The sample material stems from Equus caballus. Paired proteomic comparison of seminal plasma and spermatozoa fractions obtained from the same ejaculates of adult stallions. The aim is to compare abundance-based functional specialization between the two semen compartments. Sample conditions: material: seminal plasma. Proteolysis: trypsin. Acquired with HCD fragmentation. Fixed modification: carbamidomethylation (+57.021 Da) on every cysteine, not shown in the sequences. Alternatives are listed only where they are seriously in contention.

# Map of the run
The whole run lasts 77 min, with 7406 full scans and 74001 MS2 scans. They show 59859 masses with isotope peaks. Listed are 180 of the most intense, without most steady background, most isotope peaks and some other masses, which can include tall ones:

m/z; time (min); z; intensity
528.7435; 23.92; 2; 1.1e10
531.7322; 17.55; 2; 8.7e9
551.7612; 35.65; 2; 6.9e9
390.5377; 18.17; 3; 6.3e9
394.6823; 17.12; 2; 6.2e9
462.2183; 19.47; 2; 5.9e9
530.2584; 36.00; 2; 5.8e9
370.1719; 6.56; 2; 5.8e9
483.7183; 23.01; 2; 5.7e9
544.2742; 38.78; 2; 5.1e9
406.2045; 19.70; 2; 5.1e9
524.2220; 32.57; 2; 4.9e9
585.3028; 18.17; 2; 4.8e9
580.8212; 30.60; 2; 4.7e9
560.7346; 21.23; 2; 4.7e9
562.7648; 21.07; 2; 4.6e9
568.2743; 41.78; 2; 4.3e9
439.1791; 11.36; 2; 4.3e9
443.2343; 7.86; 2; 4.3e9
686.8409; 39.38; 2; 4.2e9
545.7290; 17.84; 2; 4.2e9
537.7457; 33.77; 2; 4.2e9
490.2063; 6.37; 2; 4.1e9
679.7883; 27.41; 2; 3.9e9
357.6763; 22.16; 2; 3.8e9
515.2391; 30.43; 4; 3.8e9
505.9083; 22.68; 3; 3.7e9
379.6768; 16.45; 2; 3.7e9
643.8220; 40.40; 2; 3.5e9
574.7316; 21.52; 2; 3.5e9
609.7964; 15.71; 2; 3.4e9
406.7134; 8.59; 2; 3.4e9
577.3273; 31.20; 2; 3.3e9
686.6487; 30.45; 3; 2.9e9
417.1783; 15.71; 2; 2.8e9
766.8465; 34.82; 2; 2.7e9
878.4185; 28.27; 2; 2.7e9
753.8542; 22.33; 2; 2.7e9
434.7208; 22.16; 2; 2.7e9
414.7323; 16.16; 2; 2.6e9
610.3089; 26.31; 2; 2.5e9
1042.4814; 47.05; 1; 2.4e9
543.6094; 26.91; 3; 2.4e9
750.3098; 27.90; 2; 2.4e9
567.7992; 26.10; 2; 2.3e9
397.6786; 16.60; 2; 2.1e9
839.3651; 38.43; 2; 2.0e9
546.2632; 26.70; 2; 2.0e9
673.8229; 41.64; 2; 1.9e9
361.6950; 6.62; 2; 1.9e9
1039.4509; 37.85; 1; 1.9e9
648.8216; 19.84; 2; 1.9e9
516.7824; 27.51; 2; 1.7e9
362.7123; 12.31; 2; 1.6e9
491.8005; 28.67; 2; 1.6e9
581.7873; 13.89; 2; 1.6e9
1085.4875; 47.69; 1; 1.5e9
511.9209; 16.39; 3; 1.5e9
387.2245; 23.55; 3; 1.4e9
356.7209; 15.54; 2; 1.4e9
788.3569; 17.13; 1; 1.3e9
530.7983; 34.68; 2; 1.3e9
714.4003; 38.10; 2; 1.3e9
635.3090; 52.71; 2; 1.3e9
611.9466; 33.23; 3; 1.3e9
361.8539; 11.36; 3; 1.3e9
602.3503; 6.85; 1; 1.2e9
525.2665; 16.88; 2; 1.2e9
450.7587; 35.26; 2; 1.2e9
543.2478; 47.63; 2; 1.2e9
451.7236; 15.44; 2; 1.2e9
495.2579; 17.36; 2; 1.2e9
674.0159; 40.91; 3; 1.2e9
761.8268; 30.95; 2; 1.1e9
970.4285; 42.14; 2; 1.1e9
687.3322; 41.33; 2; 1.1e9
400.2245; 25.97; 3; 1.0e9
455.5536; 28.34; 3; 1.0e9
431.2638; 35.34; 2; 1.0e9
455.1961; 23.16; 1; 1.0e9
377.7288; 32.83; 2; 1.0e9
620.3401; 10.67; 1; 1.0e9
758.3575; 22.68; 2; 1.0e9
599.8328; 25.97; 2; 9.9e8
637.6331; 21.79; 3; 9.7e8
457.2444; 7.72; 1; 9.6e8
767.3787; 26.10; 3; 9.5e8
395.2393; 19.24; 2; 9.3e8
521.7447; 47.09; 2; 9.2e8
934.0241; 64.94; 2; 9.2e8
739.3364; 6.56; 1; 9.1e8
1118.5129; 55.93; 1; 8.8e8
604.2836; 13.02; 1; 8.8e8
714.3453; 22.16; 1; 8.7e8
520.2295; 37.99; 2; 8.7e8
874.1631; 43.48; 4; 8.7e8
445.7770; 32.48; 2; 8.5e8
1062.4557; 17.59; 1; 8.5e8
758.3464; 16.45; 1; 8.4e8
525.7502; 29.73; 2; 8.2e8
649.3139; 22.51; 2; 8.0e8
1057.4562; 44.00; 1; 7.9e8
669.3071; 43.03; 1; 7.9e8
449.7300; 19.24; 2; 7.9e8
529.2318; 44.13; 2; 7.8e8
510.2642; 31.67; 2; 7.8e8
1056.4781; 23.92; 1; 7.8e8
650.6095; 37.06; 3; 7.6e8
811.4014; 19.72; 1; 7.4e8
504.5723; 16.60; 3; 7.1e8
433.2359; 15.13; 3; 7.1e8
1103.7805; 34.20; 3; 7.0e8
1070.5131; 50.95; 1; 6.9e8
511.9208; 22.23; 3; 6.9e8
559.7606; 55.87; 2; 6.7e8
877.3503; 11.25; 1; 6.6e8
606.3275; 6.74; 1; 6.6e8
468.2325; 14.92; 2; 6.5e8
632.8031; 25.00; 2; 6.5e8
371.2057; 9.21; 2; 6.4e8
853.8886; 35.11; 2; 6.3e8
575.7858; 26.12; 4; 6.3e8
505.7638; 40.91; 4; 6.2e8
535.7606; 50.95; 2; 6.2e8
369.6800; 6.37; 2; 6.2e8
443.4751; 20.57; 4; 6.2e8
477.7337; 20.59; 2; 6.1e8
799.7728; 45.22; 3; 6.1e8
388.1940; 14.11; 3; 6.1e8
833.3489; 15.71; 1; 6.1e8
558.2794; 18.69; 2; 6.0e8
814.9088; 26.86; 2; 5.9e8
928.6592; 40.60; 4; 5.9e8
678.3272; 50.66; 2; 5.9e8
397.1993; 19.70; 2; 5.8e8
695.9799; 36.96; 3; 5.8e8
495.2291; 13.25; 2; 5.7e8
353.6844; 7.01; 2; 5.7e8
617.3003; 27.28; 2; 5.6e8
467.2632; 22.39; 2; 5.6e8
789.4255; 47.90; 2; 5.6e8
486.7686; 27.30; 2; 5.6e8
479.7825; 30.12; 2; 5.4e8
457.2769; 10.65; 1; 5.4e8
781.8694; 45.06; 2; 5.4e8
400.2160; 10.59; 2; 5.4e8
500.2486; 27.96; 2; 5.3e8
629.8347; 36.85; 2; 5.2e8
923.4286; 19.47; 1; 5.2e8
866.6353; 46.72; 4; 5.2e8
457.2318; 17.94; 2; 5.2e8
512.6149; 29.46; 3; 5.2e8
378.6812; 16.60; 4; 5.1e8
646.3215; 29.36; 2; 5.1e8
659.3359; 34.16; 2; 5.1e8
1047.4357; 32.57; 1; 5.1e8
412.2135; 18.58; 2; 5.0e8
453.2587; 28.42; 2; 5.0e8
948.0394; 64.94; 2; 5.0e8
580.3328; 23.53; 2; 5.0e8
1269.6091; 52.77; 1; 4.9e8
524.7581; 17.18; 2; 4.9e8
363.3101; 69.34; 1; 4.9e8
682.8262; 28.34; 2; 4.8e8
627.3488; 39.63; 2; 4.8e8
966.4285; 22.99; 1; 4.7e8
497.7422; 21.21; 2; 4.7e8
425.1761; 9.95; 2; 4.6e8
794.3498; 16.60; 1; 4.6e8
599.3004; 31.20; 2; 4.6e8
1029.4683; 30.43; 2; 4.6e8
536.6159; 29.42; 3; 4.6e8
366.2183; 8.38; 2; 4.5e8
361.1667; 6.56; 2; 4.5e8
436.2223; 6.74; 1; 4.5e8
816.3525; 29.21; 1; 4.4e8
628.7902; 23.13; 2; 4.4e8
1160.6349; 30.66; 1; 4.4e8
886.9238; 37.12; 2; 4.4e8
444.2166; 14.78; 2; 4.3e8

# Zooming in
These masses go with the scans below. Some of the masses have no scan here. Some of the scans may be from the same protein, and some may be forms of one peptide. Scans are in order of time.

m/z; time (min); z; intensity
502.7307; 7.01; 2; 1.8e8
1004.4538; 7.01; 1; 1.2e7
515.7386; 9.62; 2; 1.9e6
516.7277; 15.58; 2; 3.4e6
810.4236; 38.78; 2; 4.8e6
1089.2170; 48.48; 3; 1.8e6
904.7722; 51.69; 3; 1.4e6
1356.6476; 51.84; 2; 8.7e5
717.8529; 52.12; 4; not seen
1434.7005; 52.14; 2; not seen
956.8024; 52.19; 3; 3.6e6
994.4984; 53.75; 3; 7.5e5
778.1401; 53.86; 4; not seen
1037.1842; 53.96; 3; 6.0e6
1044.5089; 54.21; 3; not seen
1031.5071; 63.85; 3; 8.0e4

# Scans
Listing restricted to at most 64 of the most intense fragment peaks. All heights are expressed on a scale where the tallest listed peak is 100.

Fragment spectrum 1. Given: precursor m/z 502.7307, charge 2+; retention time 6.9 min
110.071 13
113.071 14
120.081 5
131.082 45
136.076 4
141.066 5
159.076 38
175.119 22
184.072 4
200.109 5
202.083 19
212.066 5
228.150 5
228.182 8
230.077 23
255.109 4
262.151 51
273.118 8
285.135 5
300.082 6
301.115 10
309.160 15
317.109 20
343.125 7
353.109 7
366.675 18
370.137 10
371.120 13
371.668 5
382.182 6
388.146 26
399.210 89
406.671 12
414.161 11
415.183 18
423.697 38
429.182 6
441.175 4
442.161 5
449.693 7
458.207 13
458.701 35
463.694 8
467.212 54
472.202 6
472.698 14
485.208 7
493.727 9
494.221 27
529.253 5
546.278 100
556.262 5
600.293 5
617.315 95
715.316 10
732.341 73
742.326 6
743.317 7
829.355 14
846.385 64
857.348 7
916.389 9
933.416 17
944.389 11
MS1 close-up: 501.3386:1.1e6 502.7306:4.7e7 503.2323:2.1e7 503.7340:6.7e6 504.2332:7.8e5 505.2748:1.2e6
Suggested sequence: ASNDAFHSR [firm, 99%]
From: Cystatin C (CST3, A0A3Q2I5T2)
Peak assignments: 175.119 is y1, 262.151 is y2, 399.210 is y3, 546.278 is y4, 617.315 is y5, 309.160 is y5++, 732.341 is y6, 366.675 is y6++, 846.385 is y7, 423.697 is y7++, 933.416 is y8, 467.212 is y8++, 159.076 is b2, 273.118 is b3, 388.146 is b4, 743.317 is b7, 382.182 is y3-NH3, 529.253 is y4-NH3, 600.293 is y5-NH3, 715.316 is y6-NH3, 829.355 is y7-NH3, 415.183 is y7-NH3++, 916.389 is y8-NH3, 458.207 is y8-H2O++, 458.701 is y8-NH3++, 141.066 is b2-H2O, 255.109 is b3-H2O, 370.137 is b4-H2O, 371.120 is b4-NH3, 441.175 is b5-H2O, 442.161 is b5-NH3, 406.671 is b8-H2O++, 131.082 is a2, 493.727 is precursor-H2O++, 494.221 is precursor-NH3++, 184.072 is internal SN-H2O, 202.083 is internal SN, 230.077 is internal ND, 285.135 is internal FH, 301.115 is internal NDA, 317.109 is internal SND, 110.071 is Imm-H, 120.081 is Imm-F

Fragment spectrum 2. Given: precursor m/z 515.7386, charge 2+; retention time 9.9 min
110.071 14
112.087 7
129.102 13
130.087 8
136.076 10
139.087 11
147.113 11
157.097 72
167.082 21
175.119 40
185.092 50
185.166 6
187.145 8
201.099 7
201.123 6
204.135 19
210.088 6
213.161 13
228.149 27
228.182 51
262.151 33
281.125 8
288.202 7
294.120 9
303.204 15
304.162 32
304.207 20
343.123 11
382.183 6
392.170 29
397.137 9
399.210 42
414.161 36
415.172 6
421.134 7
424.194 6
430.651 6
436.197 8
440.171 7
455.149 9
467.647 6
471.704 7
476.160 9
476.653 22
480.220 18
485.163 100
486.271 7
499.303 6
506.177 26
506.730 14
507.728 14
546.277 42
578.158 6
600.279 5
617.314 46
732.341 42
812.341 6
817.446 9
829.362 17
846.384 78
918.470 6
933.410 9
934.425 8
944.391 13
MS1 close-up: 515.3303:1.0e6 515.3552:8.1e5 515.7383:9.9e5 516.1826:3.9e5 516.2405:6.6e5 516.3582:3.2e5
Relative to scan 1, the neutral mass is about 26.02 Da heavier. Recurring here: scan 1's y1, y2, y3, y4, y5, y6, y7 and y8. Moved by the same mass: scan 1's b2 to 185.092, b4 to 414.161.
Suggested sequence: [Delta:H(2)C(2)]-ASNDAFHSR [fair, 80%]
From: Cystatin C (CST3, A0A3Q2I5T2), if the peptide is right
Peak assignments: 175.119 is y1, 262.151 is y2, 399.210 is y3, 546.277 is y4, 617.314 is y5, 732.341 is y6, 846.384 is y7, 933.410 is y8, 185.092 is b2, 414.161 is b4, 382.183 is y3-NH3, 829.362 is y7-NH3, 167.082 is b2-H2O, 281.125 is b3-H2O, 397.137 is b4-NH3, 157.097 is a2, 506.730 is precursor-H2O++, 110.071 is Imm-H, 112.087 is Imm-R-NH3

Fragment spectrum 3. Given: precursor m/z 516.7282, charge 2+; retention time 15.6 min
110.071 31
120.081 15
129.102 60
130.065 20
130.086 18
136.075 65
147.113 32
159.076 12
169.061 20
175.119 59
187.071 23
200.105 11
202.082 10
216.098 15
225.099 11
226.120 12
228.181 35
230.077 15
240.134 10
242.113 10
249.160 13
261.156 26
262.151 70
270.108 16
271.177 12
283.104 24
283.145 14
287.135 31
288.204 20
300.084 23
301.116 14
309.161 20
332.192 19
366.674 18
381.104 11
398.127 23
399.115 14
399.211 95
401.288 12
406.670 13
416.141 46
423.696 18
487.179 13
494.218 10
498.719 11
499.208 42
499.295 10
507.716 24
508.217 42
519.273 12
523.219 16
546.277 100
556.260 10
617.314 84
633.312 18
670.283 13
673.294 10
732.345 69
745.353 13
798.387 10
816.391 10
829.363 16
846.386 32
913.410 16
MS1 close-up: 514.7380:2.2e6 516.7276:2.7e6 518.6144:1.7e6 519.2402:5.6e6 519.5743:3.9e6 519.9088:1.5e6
Against scan 1, this peptide measures about 28.00 Da heavier. Shared peaks include scan 1's y3, y4, y5, y5++, y6, y6++, y7 and y7++. Moved by the same mass: that scan's b2 to 187.071, b3 to 301.116, b4 to 416.141.
Suggested sequence: [Formyl]-ASNDAFHSR [good, 90%]
From: Cystatin C (CST3, A0A3Q2I5T2)
Peak assignments: 175.119 is y1, 262.151 is y2, 399.211 is y3, 546.277 is y4, 617.314 is y5, 309.161 is y5++, 732.345 is y6, 366.674 is y6++, 846.386 is y7, 423.696 is y7++, 187.071 is b2, 301.116 is b3, 416.141 is b4, 487.179 is b5, 829.363 is y7-NH3, 169.061 is b2-H2O, 283.104 is b3-H2O, 398.127 is b4-H2O, 399.115 is b4-NH3, 159.076 is a2, 508.217 is precursor-NH3++, 202.082 is internal SN, 225.099 is internal HS, 230.077 is internal ND, 110.071 is Imm-H, 120.081 is Imm-F

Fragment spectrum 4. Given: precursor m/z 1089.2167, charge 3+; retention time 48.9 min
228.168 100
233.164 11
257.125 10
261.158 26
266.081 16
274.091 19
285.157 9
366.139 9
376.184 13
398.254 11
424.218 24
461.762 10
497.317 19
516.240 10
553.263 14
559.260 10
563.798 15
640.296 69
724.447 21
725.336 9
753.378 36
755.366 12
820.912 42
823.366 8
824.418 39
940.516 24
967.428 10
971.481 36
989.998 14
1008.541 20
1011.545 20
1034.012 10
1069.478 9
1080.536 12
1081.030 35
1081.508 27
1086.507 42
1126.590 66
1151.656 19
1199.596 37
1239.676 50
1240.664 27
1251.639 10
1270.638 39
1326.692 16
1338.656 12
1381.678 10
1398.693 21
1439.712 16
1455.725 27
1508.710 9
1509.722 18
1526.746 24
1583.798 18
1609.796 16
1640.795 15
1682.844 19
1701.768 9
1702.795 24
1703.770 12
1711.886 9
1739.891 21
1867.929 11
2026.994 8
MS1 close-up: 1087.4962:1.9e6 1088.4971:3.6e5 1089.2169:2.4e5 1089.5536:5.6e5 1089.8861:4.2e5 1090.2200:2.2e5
Suggested sequence: RQLVGGISEADISEQGVQQALDFALSEYNK [firm, 99%]
From: Cystatin C (CST3, A0A3Q2I5T2)
Peak assignments: 261.158 is y2, 424.218 is y3, 553.263 is y4, 640.296 is y5, 753.378 is y6, 824.418 is y7, 971.481 is y8, 1086.507 is y9, 1199.596 is y10, 1270.638 is y11, 1398.693 is y12, 1526.746 is y13, 1682.844 is y15, 2026.994 is y18, 398.254 is b3, 497.317 is b4, 724.447 is b7, 940.516 is b9, 1011.545 is b10, 1126.590 is b11, 563.798 is b11++, 1239.676 is b12, 1326.692 is b13, 1455.725 is b14, 1583.798 is b15, 1640.795 is b16, 820.912 is b16++, 1739.891 is b17, 1867.929 is b18, 1034.012 is b20++, 1069.478 is y9-NH3, 1381.678 is y12-NH3, 1508.710 is y13-H2O, 1509.722 is y13-NH3, 755.366 is y13-NH3++, 461.762 is b9-H2O++, 989.998 is b19-NH3++, 257.125 is internal QQ, 285.157 is internal QGV, 376.184 is internal LDF

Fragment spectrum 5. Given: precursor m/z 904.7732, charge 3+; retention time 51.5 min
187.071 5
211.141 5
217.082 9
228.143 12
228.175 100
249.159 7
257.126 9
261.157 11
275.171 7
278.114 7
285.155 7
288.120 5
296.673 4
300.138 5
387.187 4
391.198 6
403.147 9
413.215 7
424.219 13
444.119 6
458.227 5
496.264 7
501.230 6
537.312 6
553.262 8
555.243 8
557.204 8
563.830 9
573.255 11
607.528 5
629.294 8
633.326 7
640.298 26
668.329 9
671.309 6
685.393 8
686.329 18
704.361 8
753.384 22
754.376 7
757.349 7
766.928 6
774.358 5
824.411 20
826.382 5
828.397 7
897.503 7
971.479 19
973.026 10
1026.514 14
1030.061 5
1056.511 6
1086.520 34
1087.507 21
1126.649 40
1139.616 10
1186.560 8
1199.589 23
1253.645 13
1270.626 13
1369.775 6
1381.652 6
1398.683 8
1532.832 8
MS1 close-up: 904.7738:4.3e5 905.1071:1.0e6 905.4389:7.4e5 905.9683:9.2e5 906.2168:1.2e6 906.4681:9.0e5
Compared with scan 4, the neutral mass is about 553.33 Da lighter. Recurring here: that scan's y5, y6, y7, y8, y9, y10, y11 and y12. Moved by the same mass: that scan's b9 to 387.187 (b4 here), b11 to 573.255 (b6 here), b17 to 1186.560 (b12 here).
Suggested sequence: GISEADISEQGVQQALDFALSEYNK [firm, 99%]
From: Cystatin C (CST3, A0A3Q2I5T2)
Peak assignments: 261.157 is y2, 424.219 is y3, 553.262 is y4, 640.298 is y5, 753.384 is y6, 824.411 is y7, 971.479 is y8, 1086.520 is y9, 1199.589 is y10, 1270.626 is y11, 1398.683 is y12, 387.187 is b4, 458.227 is b5, 573.255 is b6, 686.329 is b7, 1087.507 is b11, 1186.560 is b12, 1381.652 is y12-NH3, 555.243 is b6-H2O, 668.329 is b7-H2O, 285.155 is internal QGV, 288.120 is internal SEA, 403.147 is internal SEAD, 413.215 is internal QGVQ

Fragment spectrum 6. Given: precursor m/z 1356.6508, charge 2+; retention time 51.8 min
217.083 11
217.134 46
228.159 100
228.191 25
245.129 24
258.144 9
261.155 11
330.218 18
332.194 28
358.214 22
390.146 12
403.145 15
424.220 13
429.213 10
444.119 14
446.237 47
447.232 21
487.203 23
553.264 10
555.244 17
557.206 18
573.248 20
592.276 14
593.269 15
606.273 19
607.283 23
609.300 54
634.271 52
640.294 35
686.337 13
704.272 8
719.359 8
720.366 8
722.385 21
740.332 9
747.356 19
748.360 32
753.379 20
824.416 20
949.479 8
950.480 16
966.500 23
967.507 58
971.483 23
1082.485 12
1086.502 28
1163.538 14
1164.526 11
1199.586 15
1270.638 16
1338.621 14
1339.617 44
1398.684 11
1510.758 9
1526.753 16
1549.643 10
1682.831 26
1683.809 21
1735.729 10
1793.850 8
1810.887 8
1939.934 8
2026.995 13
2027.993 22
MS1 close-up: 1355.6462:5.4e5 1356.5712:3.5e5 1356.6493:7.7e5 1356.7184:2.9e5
Same neutral mass as scan 5, in a different charge state and at about the same time. Shared peaks include scan 5's y5, y6, y7, y8, y9, y10, y11 and y12.
Suggested sequence: GISEADISEQGVQQALDFALSEYNK [firm, 99%]
From: Cystatin C (CST3, A0A3Q2I5T2)
Peak assignments: 261.155 is y2, 424.220 is y3, 553.264 is y4, 640.294 is y5, 753.379 is y6, 824.416 is y7, 971.483 is y8, 1086.502 is y9, 1199.586 is y10, 1270.638 is y11, 1398.684 is y12, 1526.753 is y13, 1682.831 is y15, 1810.887 is y16, 1939.934 is y17, 2026.995 is y18, 258.144 is b3, 573.248 is b6, 686.337 is b7, 1793.850 is y16-NH3, 555.244 is b6-H2O, 403.145 is internal SEAD, 2027.993 is y18 isotope

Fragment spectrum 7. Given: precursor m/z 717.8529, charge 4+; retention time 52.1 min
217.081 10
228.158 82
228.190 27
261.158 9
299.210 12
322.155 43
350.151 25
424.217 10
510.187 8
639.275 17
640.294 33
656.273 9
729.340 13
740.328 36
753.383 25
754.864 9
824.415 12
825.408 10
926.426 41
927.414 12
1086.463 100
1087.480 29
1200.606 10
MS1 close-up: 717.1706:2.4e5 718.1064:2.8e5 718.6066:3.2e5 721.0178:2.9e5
Compared with scan 5, the neutral mass is about 156.08 Da heavier. Recurring here: that scan's y2, y3, y5, y6 and y7. Shifted by that mass: that scan's b6 to 729.340 (b8 here).
Suggested sequence: VGGISEADISEQGVQQALDFALSEYNK [tentative, 60%]
From: Cystatin C (CST3, A0A3Q2I5T2), if the peptide is right
Peak assignments: 261.158 is y2, 424.217 is y3, 640.294 is y5, 753.383 is y6, 824.415 is y7, 729.340 is b8, 754.864 is y13-H2O++

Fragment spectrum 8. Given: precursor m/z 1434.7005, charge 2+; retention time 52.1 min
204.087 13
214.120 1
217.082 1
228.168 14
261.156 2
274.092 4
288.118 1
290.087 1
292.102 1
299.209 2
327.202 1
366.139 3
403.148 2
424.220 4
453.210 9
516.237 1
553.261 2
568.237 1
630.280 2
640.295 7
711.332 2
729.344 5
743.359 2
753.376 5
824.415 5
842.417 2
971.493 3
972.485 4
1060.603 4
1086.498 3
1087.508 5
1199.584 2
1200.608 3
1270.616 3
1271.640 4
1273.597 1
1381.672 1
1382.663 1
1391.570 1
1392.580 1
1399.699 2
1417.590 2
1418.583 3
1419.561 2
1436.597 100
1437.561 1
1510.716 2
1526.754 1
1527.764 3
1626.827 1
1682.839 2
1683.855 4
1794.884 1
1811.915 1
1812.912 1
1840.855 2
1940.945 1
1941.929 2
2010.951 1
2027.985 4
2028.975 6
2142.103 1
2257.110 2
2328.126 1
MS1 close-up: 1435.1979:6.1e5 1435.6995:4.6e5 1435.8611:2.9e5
Against scan 5, this peptide measures about 156.09 Da heavier. Shared peaks include scan 5's y4, y5, y6, y7, y8, y9, y10 and y11. Shifted by that mass: scan 5's b6 to 729.344 (b8 here), b7 to 842.417 (b9 here).
Suggested sequence: VGGISEADISEQGVQQALDFALSEYNK [firm, 99%]
From: Cystatin C (CST3, A0A3Q2I5T2)
Peak assignments: 261.156 is y2, 424.220 is y3, 553.261 is y4, 640.295 is y5, 753.376 is y6, 824.415 is y7, 971.493 is y8, 1086.498 is y9, 1199.584 is y10, 1270.616 is y11, 1526.754 is y13, 1682.839 is y15, 214.120 is b3, 327.202 is b4, 729.344 is b8, 842.417 is b9, 1381.672 is y12-NH3, 711.332 is b8-H2O, 2027.985 is b20-NH3, 299.209 is a4, 2028.975 is b20-NH3 isotope

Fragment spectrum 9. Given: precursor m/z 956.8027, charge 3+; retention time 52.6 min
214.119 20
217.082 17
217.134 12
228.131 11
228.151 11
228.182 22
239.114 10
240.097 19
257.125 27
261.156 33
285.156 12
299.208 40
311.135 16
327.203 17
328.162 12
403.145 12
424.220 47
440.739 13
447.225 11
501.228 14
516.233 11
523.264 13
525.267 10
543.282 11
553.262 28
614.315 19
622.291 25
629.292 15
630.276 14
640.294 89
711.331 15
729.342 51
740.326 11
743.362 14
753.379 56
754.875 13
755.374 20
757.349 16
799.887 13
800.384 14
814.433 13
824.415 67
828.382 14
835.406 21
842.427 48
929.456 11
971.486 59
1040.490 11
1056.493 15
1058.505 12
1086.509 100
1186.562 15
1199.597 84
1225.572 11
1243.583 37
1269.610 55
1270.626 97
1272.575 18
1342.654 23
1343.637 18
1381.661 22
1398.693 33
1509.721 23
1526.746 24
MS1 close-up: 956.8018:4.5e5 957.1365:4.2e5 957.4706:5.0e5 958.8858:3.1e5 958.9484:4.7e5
The same neutral mass as scan 8, at another charge and at about the same time. The peaks in common include that scan's y5, y6, y7, y8, y9, y10, y11 and y13.
Suggested sequence: VGGISEADISEQGVQQALDFALSEYNK [firm, 99%]
From: Cystatin C (CST3, A0A3Q2I5T2)
Peak assignments: 261.156 is y2, 424.220 is y3, 553.262 is y4, 640.294 is y5, 753.379 is y6, 824.415 is y7, 971.486 is y8, 1086.509 is y9, 1199.597 is y10, 1270.626 is y11, 1398.693 is y12, 1526.746 is y13, 214.119 is b3, 327.203 is b4, 543.282 is b6, 614.315 is b7, 729.342 is b8, 842.427 is b9, 929.456 is b10, 1058.505 is b11, 1186.562 is b12, 1243.583 is b13, 1342.654 is b14, 1381.661 is y12-NH3, 1509.721 is y13-NH3, 754.875 is y13-H2O++, 525.267 is b6-H2O, 711.331 is b8-H2O, 1040.490 is b11-H2O, 1225.572 is b13-H2O, 299.208 is a4, 814.433 is a9, 217.082 is internal SE, 257.125 is internal QQ, 285.156 is internal QGV, 328.162 is internal QQA, 403.145 is internal SEAD, 447.225 is internal ALDF, 755.374 is y13-H2O++ isotope

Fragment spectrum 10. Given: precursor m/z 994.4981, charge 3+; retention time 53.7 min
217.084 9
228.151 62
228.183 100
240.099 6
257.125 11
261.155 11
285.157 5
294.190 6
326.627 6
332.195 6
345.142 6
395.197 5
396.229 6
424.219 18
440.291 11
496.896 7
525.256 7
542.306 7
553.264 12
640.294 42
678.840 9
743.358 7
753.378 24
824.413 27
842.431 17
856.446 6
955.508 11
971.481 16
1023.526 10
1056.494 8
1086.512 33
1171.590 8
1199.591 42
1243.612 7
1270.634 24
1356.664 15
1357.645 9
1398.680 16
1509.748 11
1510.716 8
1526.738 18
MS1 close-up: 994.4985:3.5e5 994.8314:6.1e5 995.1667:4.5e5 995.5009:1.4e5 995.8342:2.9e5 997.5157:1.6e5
Against scan 8, this peptide measures about 113.09 Da heavier. Recurring here: scan 8's y5, y6, y7, y8, y9, y10, y11 and y13. Shifted by that mass: that scan's b4 to 440.291 (b5 here), b8 to 842.431 (b9 here), b9 to 955.508 (b10 here).
Suggested sequence: LVGGISEADISEQGVQQALDFALSEYNK [firm, 99%]
From: Cystatin C (CST3, A0A3Q2I5T2)
Peak assignments: 261.155 is y2, 424.219 is y3, 553.264 is y4, 640.294 is y5, 753.378 is y6, 824.413 is y7, 971.481 is y8, 1086.512 is y9, 1199.591 is y10, 1270.634 is y11, 1398.680 is y12, 1526.738 is y13, 440.291 is b5, 842.431 is b9, 955.508 is b10, 1171.590 is b12, 1356.664 is b14, 217.084 is internal SE, 257.125 is internal QQ, 285.157 is internal QGV, 332.195 is internal FAL, 345.142 is internal SEQ

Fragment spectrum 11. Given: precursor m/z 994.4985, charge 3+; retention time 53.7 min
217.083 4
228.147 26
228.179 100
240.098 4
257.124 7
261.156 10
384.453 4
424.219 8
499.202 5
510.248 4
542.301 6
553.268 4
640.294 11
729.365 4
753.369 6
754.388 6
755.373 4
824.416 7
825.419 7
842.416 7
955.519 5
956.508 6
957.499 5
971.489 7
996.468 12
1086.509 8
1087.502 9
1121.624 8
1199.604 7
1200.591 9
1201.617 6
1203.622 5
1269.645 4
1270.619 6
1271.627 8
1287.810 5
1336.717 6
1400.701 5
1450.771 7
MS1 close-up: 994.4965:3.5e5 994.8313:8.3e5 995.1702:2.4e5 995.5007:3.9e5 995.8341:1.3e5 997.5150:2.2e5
The same precursor as scan 10 and at about the same time. Recurring here: that scan's y4, y5, y6, y7, y8, y9, y10 and y11.
Suggested sequence: LVGGISEADISEQGVQQALDFALSEYNK [good, 90%]
From: Cystatin C (CST3, A0A3Q2I5T2)
Peak assignments: 261.156 is y2, 424.219 is y3, 553.268 is y4, 640.294 is y5, 753.369 is y6, 824.416 is y7, 971.489 is y8, 1086.509 is y9, 1199.604 is y10, 1270.619 is y11, 842.416 is b9, 955.519 is b10, 755.373 is y13-NH3++, 825.419 is y7 isotope, 1271.627 is y11 isotope

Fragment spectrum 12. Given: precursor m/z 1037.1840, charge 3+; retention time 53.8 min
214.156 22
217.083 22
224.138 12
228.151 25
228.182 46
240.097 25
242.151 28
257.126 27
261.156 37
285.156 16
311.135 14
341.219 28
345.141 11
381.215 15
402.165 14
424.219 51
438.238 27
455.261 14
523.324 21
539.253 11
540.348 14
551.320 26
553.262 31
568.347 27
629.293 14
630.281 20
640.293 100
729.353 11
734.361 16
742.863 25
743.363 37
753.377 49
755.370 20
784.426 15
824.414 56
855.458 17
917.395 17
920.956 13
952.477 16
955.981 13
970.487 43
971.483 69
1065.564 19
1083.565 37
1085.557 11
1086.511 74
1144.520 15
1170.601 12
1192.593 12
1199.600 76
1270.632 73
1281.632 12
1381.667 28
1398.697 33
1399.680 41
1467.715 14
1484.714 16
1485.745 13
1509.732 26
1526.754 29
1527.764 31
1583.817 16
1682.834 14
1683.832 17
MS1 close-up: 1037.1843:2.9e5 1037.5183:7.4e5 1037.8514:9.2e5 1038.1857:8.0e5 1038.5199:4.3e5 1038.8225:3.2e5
Against scan 11, this peptide measures about 128.06 Da heavier. Recurring here: that scan's y4, y5, y6, y7, y8, y9, y10 and y11. Shifted by that mass: that scan's b9 to 970.487 (b10 here), b10 to 1083.565 (b11 here).
Suggested sequence: QLVGGISEADISEQGVQQALDFALSEYNK [firm, 99%]
From: Cystatin C (CST3, A0A3Q2I5T2)
Peak assignments: 261.156 is y2, 424.219 is y3, 553.262 is y4, 640.293 is y5, 753.377 is y6, 824.414 is y7, 971.483 is y8, 1086.511 is y9, 1199.600 is y10, 1270.632 is y11, 1398.697 is y12, 1526.754 is y13, 1682.834 is y15, 242.151 is b2, 341.219 is b3, 455.261 is b5, 568.347 is b6, 784.426 is b8, 855.458 is b9, 970.487 is b10, 1083.565 is b11, 1170.601 is b12, 1484.714 is b15, 1381.667 is y12-NH3, 1509.732 is y13-NH3, 755.370 is y13-NH3++, 224.138 is b2-H2O, 381.215 is b4-NH3, 438.238 is b5-NH3, 551.320 is b6-NH3, 952.477 is b10-H2O, 1065.564 is b11-H2O, 1281.632 is b13-H2O, 1467.715 is b15-NH3, 214.156 is a2, 540.348 is a6, 217.083 is internal SE, 257.126 is internal QQ, 285.156 is internal QGV, 345.141 is internal SEQ, 402.165 is internal SEQG, 1527.764 is y13 isotope, 1683.832 is y15 isotope

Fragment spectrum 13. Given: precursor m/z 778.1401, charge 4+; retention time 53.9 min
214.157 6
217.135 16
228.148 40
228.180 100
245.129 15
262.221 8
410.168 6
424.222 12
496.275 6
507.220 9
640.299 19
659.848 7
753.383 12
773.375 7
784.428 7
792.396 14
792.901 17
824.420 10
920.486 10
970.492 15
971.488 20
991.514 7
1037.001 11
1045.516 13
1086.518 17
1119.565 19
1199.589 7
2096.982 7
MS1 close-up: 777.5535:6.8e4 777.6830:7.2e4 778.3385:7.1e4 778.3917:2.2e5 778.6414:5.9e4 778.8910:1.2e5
Same neutral mass as scan 12, at another charge and at about the same time. Recurring here: that scan's b8, b10, y3, y5, y6, y7, y8 and y9.
Suggested sequence: QLVGGISEADISEQGVQQALDFALSEYNK [good, 90%]
From: Cystatin C (CST3, A0A3Q2I5T2)
Peak assignments: 424.222 is y3, 640.299 is y5, 753.383 is y6, 824.420 is y7, 971.488 is y8, 1086.518 is y9, 784.428 is b8, 970.492 is b10, 214.157 is a2

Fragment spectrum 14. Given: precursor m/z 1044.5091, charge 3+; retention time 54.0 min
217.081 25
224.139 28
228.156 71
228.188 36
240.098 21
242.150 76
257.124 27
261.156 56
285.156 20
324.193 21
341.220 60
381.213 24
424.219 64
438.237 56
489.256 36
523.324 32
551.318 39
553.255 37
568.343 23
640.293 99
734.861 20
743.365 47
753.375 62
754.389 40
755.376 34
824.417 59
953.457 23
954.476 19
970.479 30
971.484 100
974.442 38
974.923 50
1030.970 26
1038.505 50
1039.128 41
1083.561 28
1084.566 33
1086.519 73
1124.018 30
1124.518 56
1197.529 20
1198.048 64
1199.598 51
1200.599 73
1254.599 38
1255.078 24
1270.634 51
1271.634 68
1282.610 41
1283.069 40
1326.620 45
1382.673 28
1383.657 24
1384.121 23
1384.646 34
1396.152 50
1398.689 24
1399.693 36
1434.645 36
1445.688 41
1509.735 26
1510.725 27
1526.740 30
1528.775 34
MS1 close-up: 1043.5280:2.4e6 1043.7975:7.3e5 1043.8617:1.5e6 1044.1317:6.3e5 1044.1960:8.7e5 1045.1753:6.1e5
Compared with scan 13, the neutral mass is about 21.97 Da heavier. Recurring here: scan 13's b10, y3, y5, y6, y7, y8 and y9.
Suggested sequence: QLVGGISEADISEQGVQQALDFALSEYNK + a sodium ion in place of a proton (+21.982 Da) (site open) [good, 90%]
From: Cystatin C (CST3, A0A3Q2I5T2)
Peak assignments: 261.156 is y2, 424.219 is y3, 553.255 is y4, 640.293 is y5, 753.375 is y6, 824.417 is y7, 971.484 is y8, 1086.519 is y9, 1199.598 is y10, 1270.634 is y11, 1398.689 is y12, 1526.740 is y13, 1282.610 is y23++, 1396.152 is y26++, 1445.688 is y27++, 242.150 is b2, 341.220 is b3, 568.343 is b6, 970.479 is b10, 1083.561 is b11, 1509.735 is y13-NH3, 755.376 is y13-NH3++, 224.139 is b2-H2O, 324.193 is b3-NH3, 381.213 is b4-NH3, 438.237 is b5-NH3, 551.318 is b6-NH3, 953.457 is b10-NH3, 1038.505 is precursor-H2O+++, 217.081 is internal SE, 257.124 is internal QQ, 285.156 is internal QGV, 1084.566 is b11 isotope, 1200.599 is y10 isotope, 1271.634 is y11 isotope, 1399.693 is y12 isotope

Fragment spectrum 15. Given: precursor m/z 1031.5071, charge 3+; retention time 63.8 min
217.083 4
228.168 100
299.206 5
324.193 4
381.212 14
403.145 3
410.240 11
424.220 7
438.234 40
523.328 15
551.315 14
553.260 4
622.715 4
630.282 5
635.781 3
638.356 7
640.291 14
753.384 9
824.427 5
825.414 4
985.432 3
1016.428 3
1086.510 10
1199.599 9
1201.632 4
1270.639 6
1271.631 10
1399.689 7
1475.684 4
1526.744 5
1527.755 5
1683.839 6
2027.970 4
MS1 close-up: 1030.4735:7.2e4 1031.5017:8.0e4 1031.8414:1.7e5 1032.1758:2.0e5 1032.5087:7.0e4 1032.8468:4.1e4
Compared with scan 12, the neutral mass is about 17.03 Da lighter. Shared peaks include that scan's y4, y5, y6, y7, y9, y10, y11 and y13. Shifted by that mass: scan 12's b3 to 324.193, b5 to 438.234, b6 to 551.315.
Suggested sequence: [Gln->pyro-Glu]-QLVGGISEADISEQGVQQALDFALSEYNK [firm, 99%]
From: Cystatin C (CST3, A0A3Q2I5T2)
Peak assignments: 424.220 is y3, 553.260 is y4, 640.291 is y5, 753.384 is y6, 824.427 is y7, 1086.510 is y9, 1199.599 is y10, 1270.639 is y11, 1526.744 is y13, 324.193 is b3, 381.212 is b4, 438.234 is b5, 551.315 is b6, 638.356 is b7, 410.240 is a5, 523.328 is a6, 217.083 is internal SE, 403.145 is internal SEAD, 1527.755 is y13 isotope

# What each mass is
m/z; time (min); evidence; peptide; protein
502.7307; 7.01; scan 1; ASNDAFHSR; CST3
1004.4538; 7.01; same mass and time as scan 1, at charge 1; ASNDAFHSR; CST3
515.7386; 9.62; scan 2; [Delta:H(2)C(2)]-ASNDAFHSR (uncertain); CST3, if the peptide is right
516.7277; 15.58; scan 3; [Formyl]-ASNDAFHSR; CST3
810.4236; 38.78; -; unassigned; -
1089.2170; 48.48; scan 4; RQLVGGISEADISEQGVQQALDFALSEYNK; CST3
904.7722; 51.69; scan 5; GISEADISEQGVQQALDFALSEYNK; CST3
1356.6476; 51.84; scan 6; GISEADISEQGVQQALDFALSEYNK; CST3
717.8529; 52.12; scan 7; VGGISEADISEQGVQQALDFALSEYNK (uncertain); CST3, if the peptide is right
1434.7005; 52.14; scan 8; VGGISEADISEQGVQQALDFALSEYNK; CST3
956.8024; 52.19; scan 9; VGGISEADISEQGVQQALDFALSEYNK; CST3
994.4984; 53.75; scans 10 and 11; LVGGISEADISEQGVQQALDFALSEYNK; CST3
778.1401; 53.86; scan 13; QLVGGISEADISEQGVQQALDFALSEYNK; CST3
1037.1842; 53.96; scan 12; QLVGGISEADISEQGVQQALDFALSEYNK; CST3
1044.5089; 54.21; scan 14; QLVGGISEADISEQGVQQALDFALSEYNK, carrying a sodium ion in place of a proton (+21.982 Da) at an undetermined site; CST3
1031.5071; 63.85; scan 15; [Gln->pyro-Glu]-QLVGGISEADISEQGVQQALDFALSEYNK; CST3

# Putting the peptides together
- Scans 1, 3, 4, 5, 6, 8, 9, 10, 11, 12, 13, 14 and 15: 6 peptides of Cystatin C (CST3, A0A3Q2I5T2). These scans cover residues 32-70 of its 142 residues. Scans 2 and 7 may belong here too.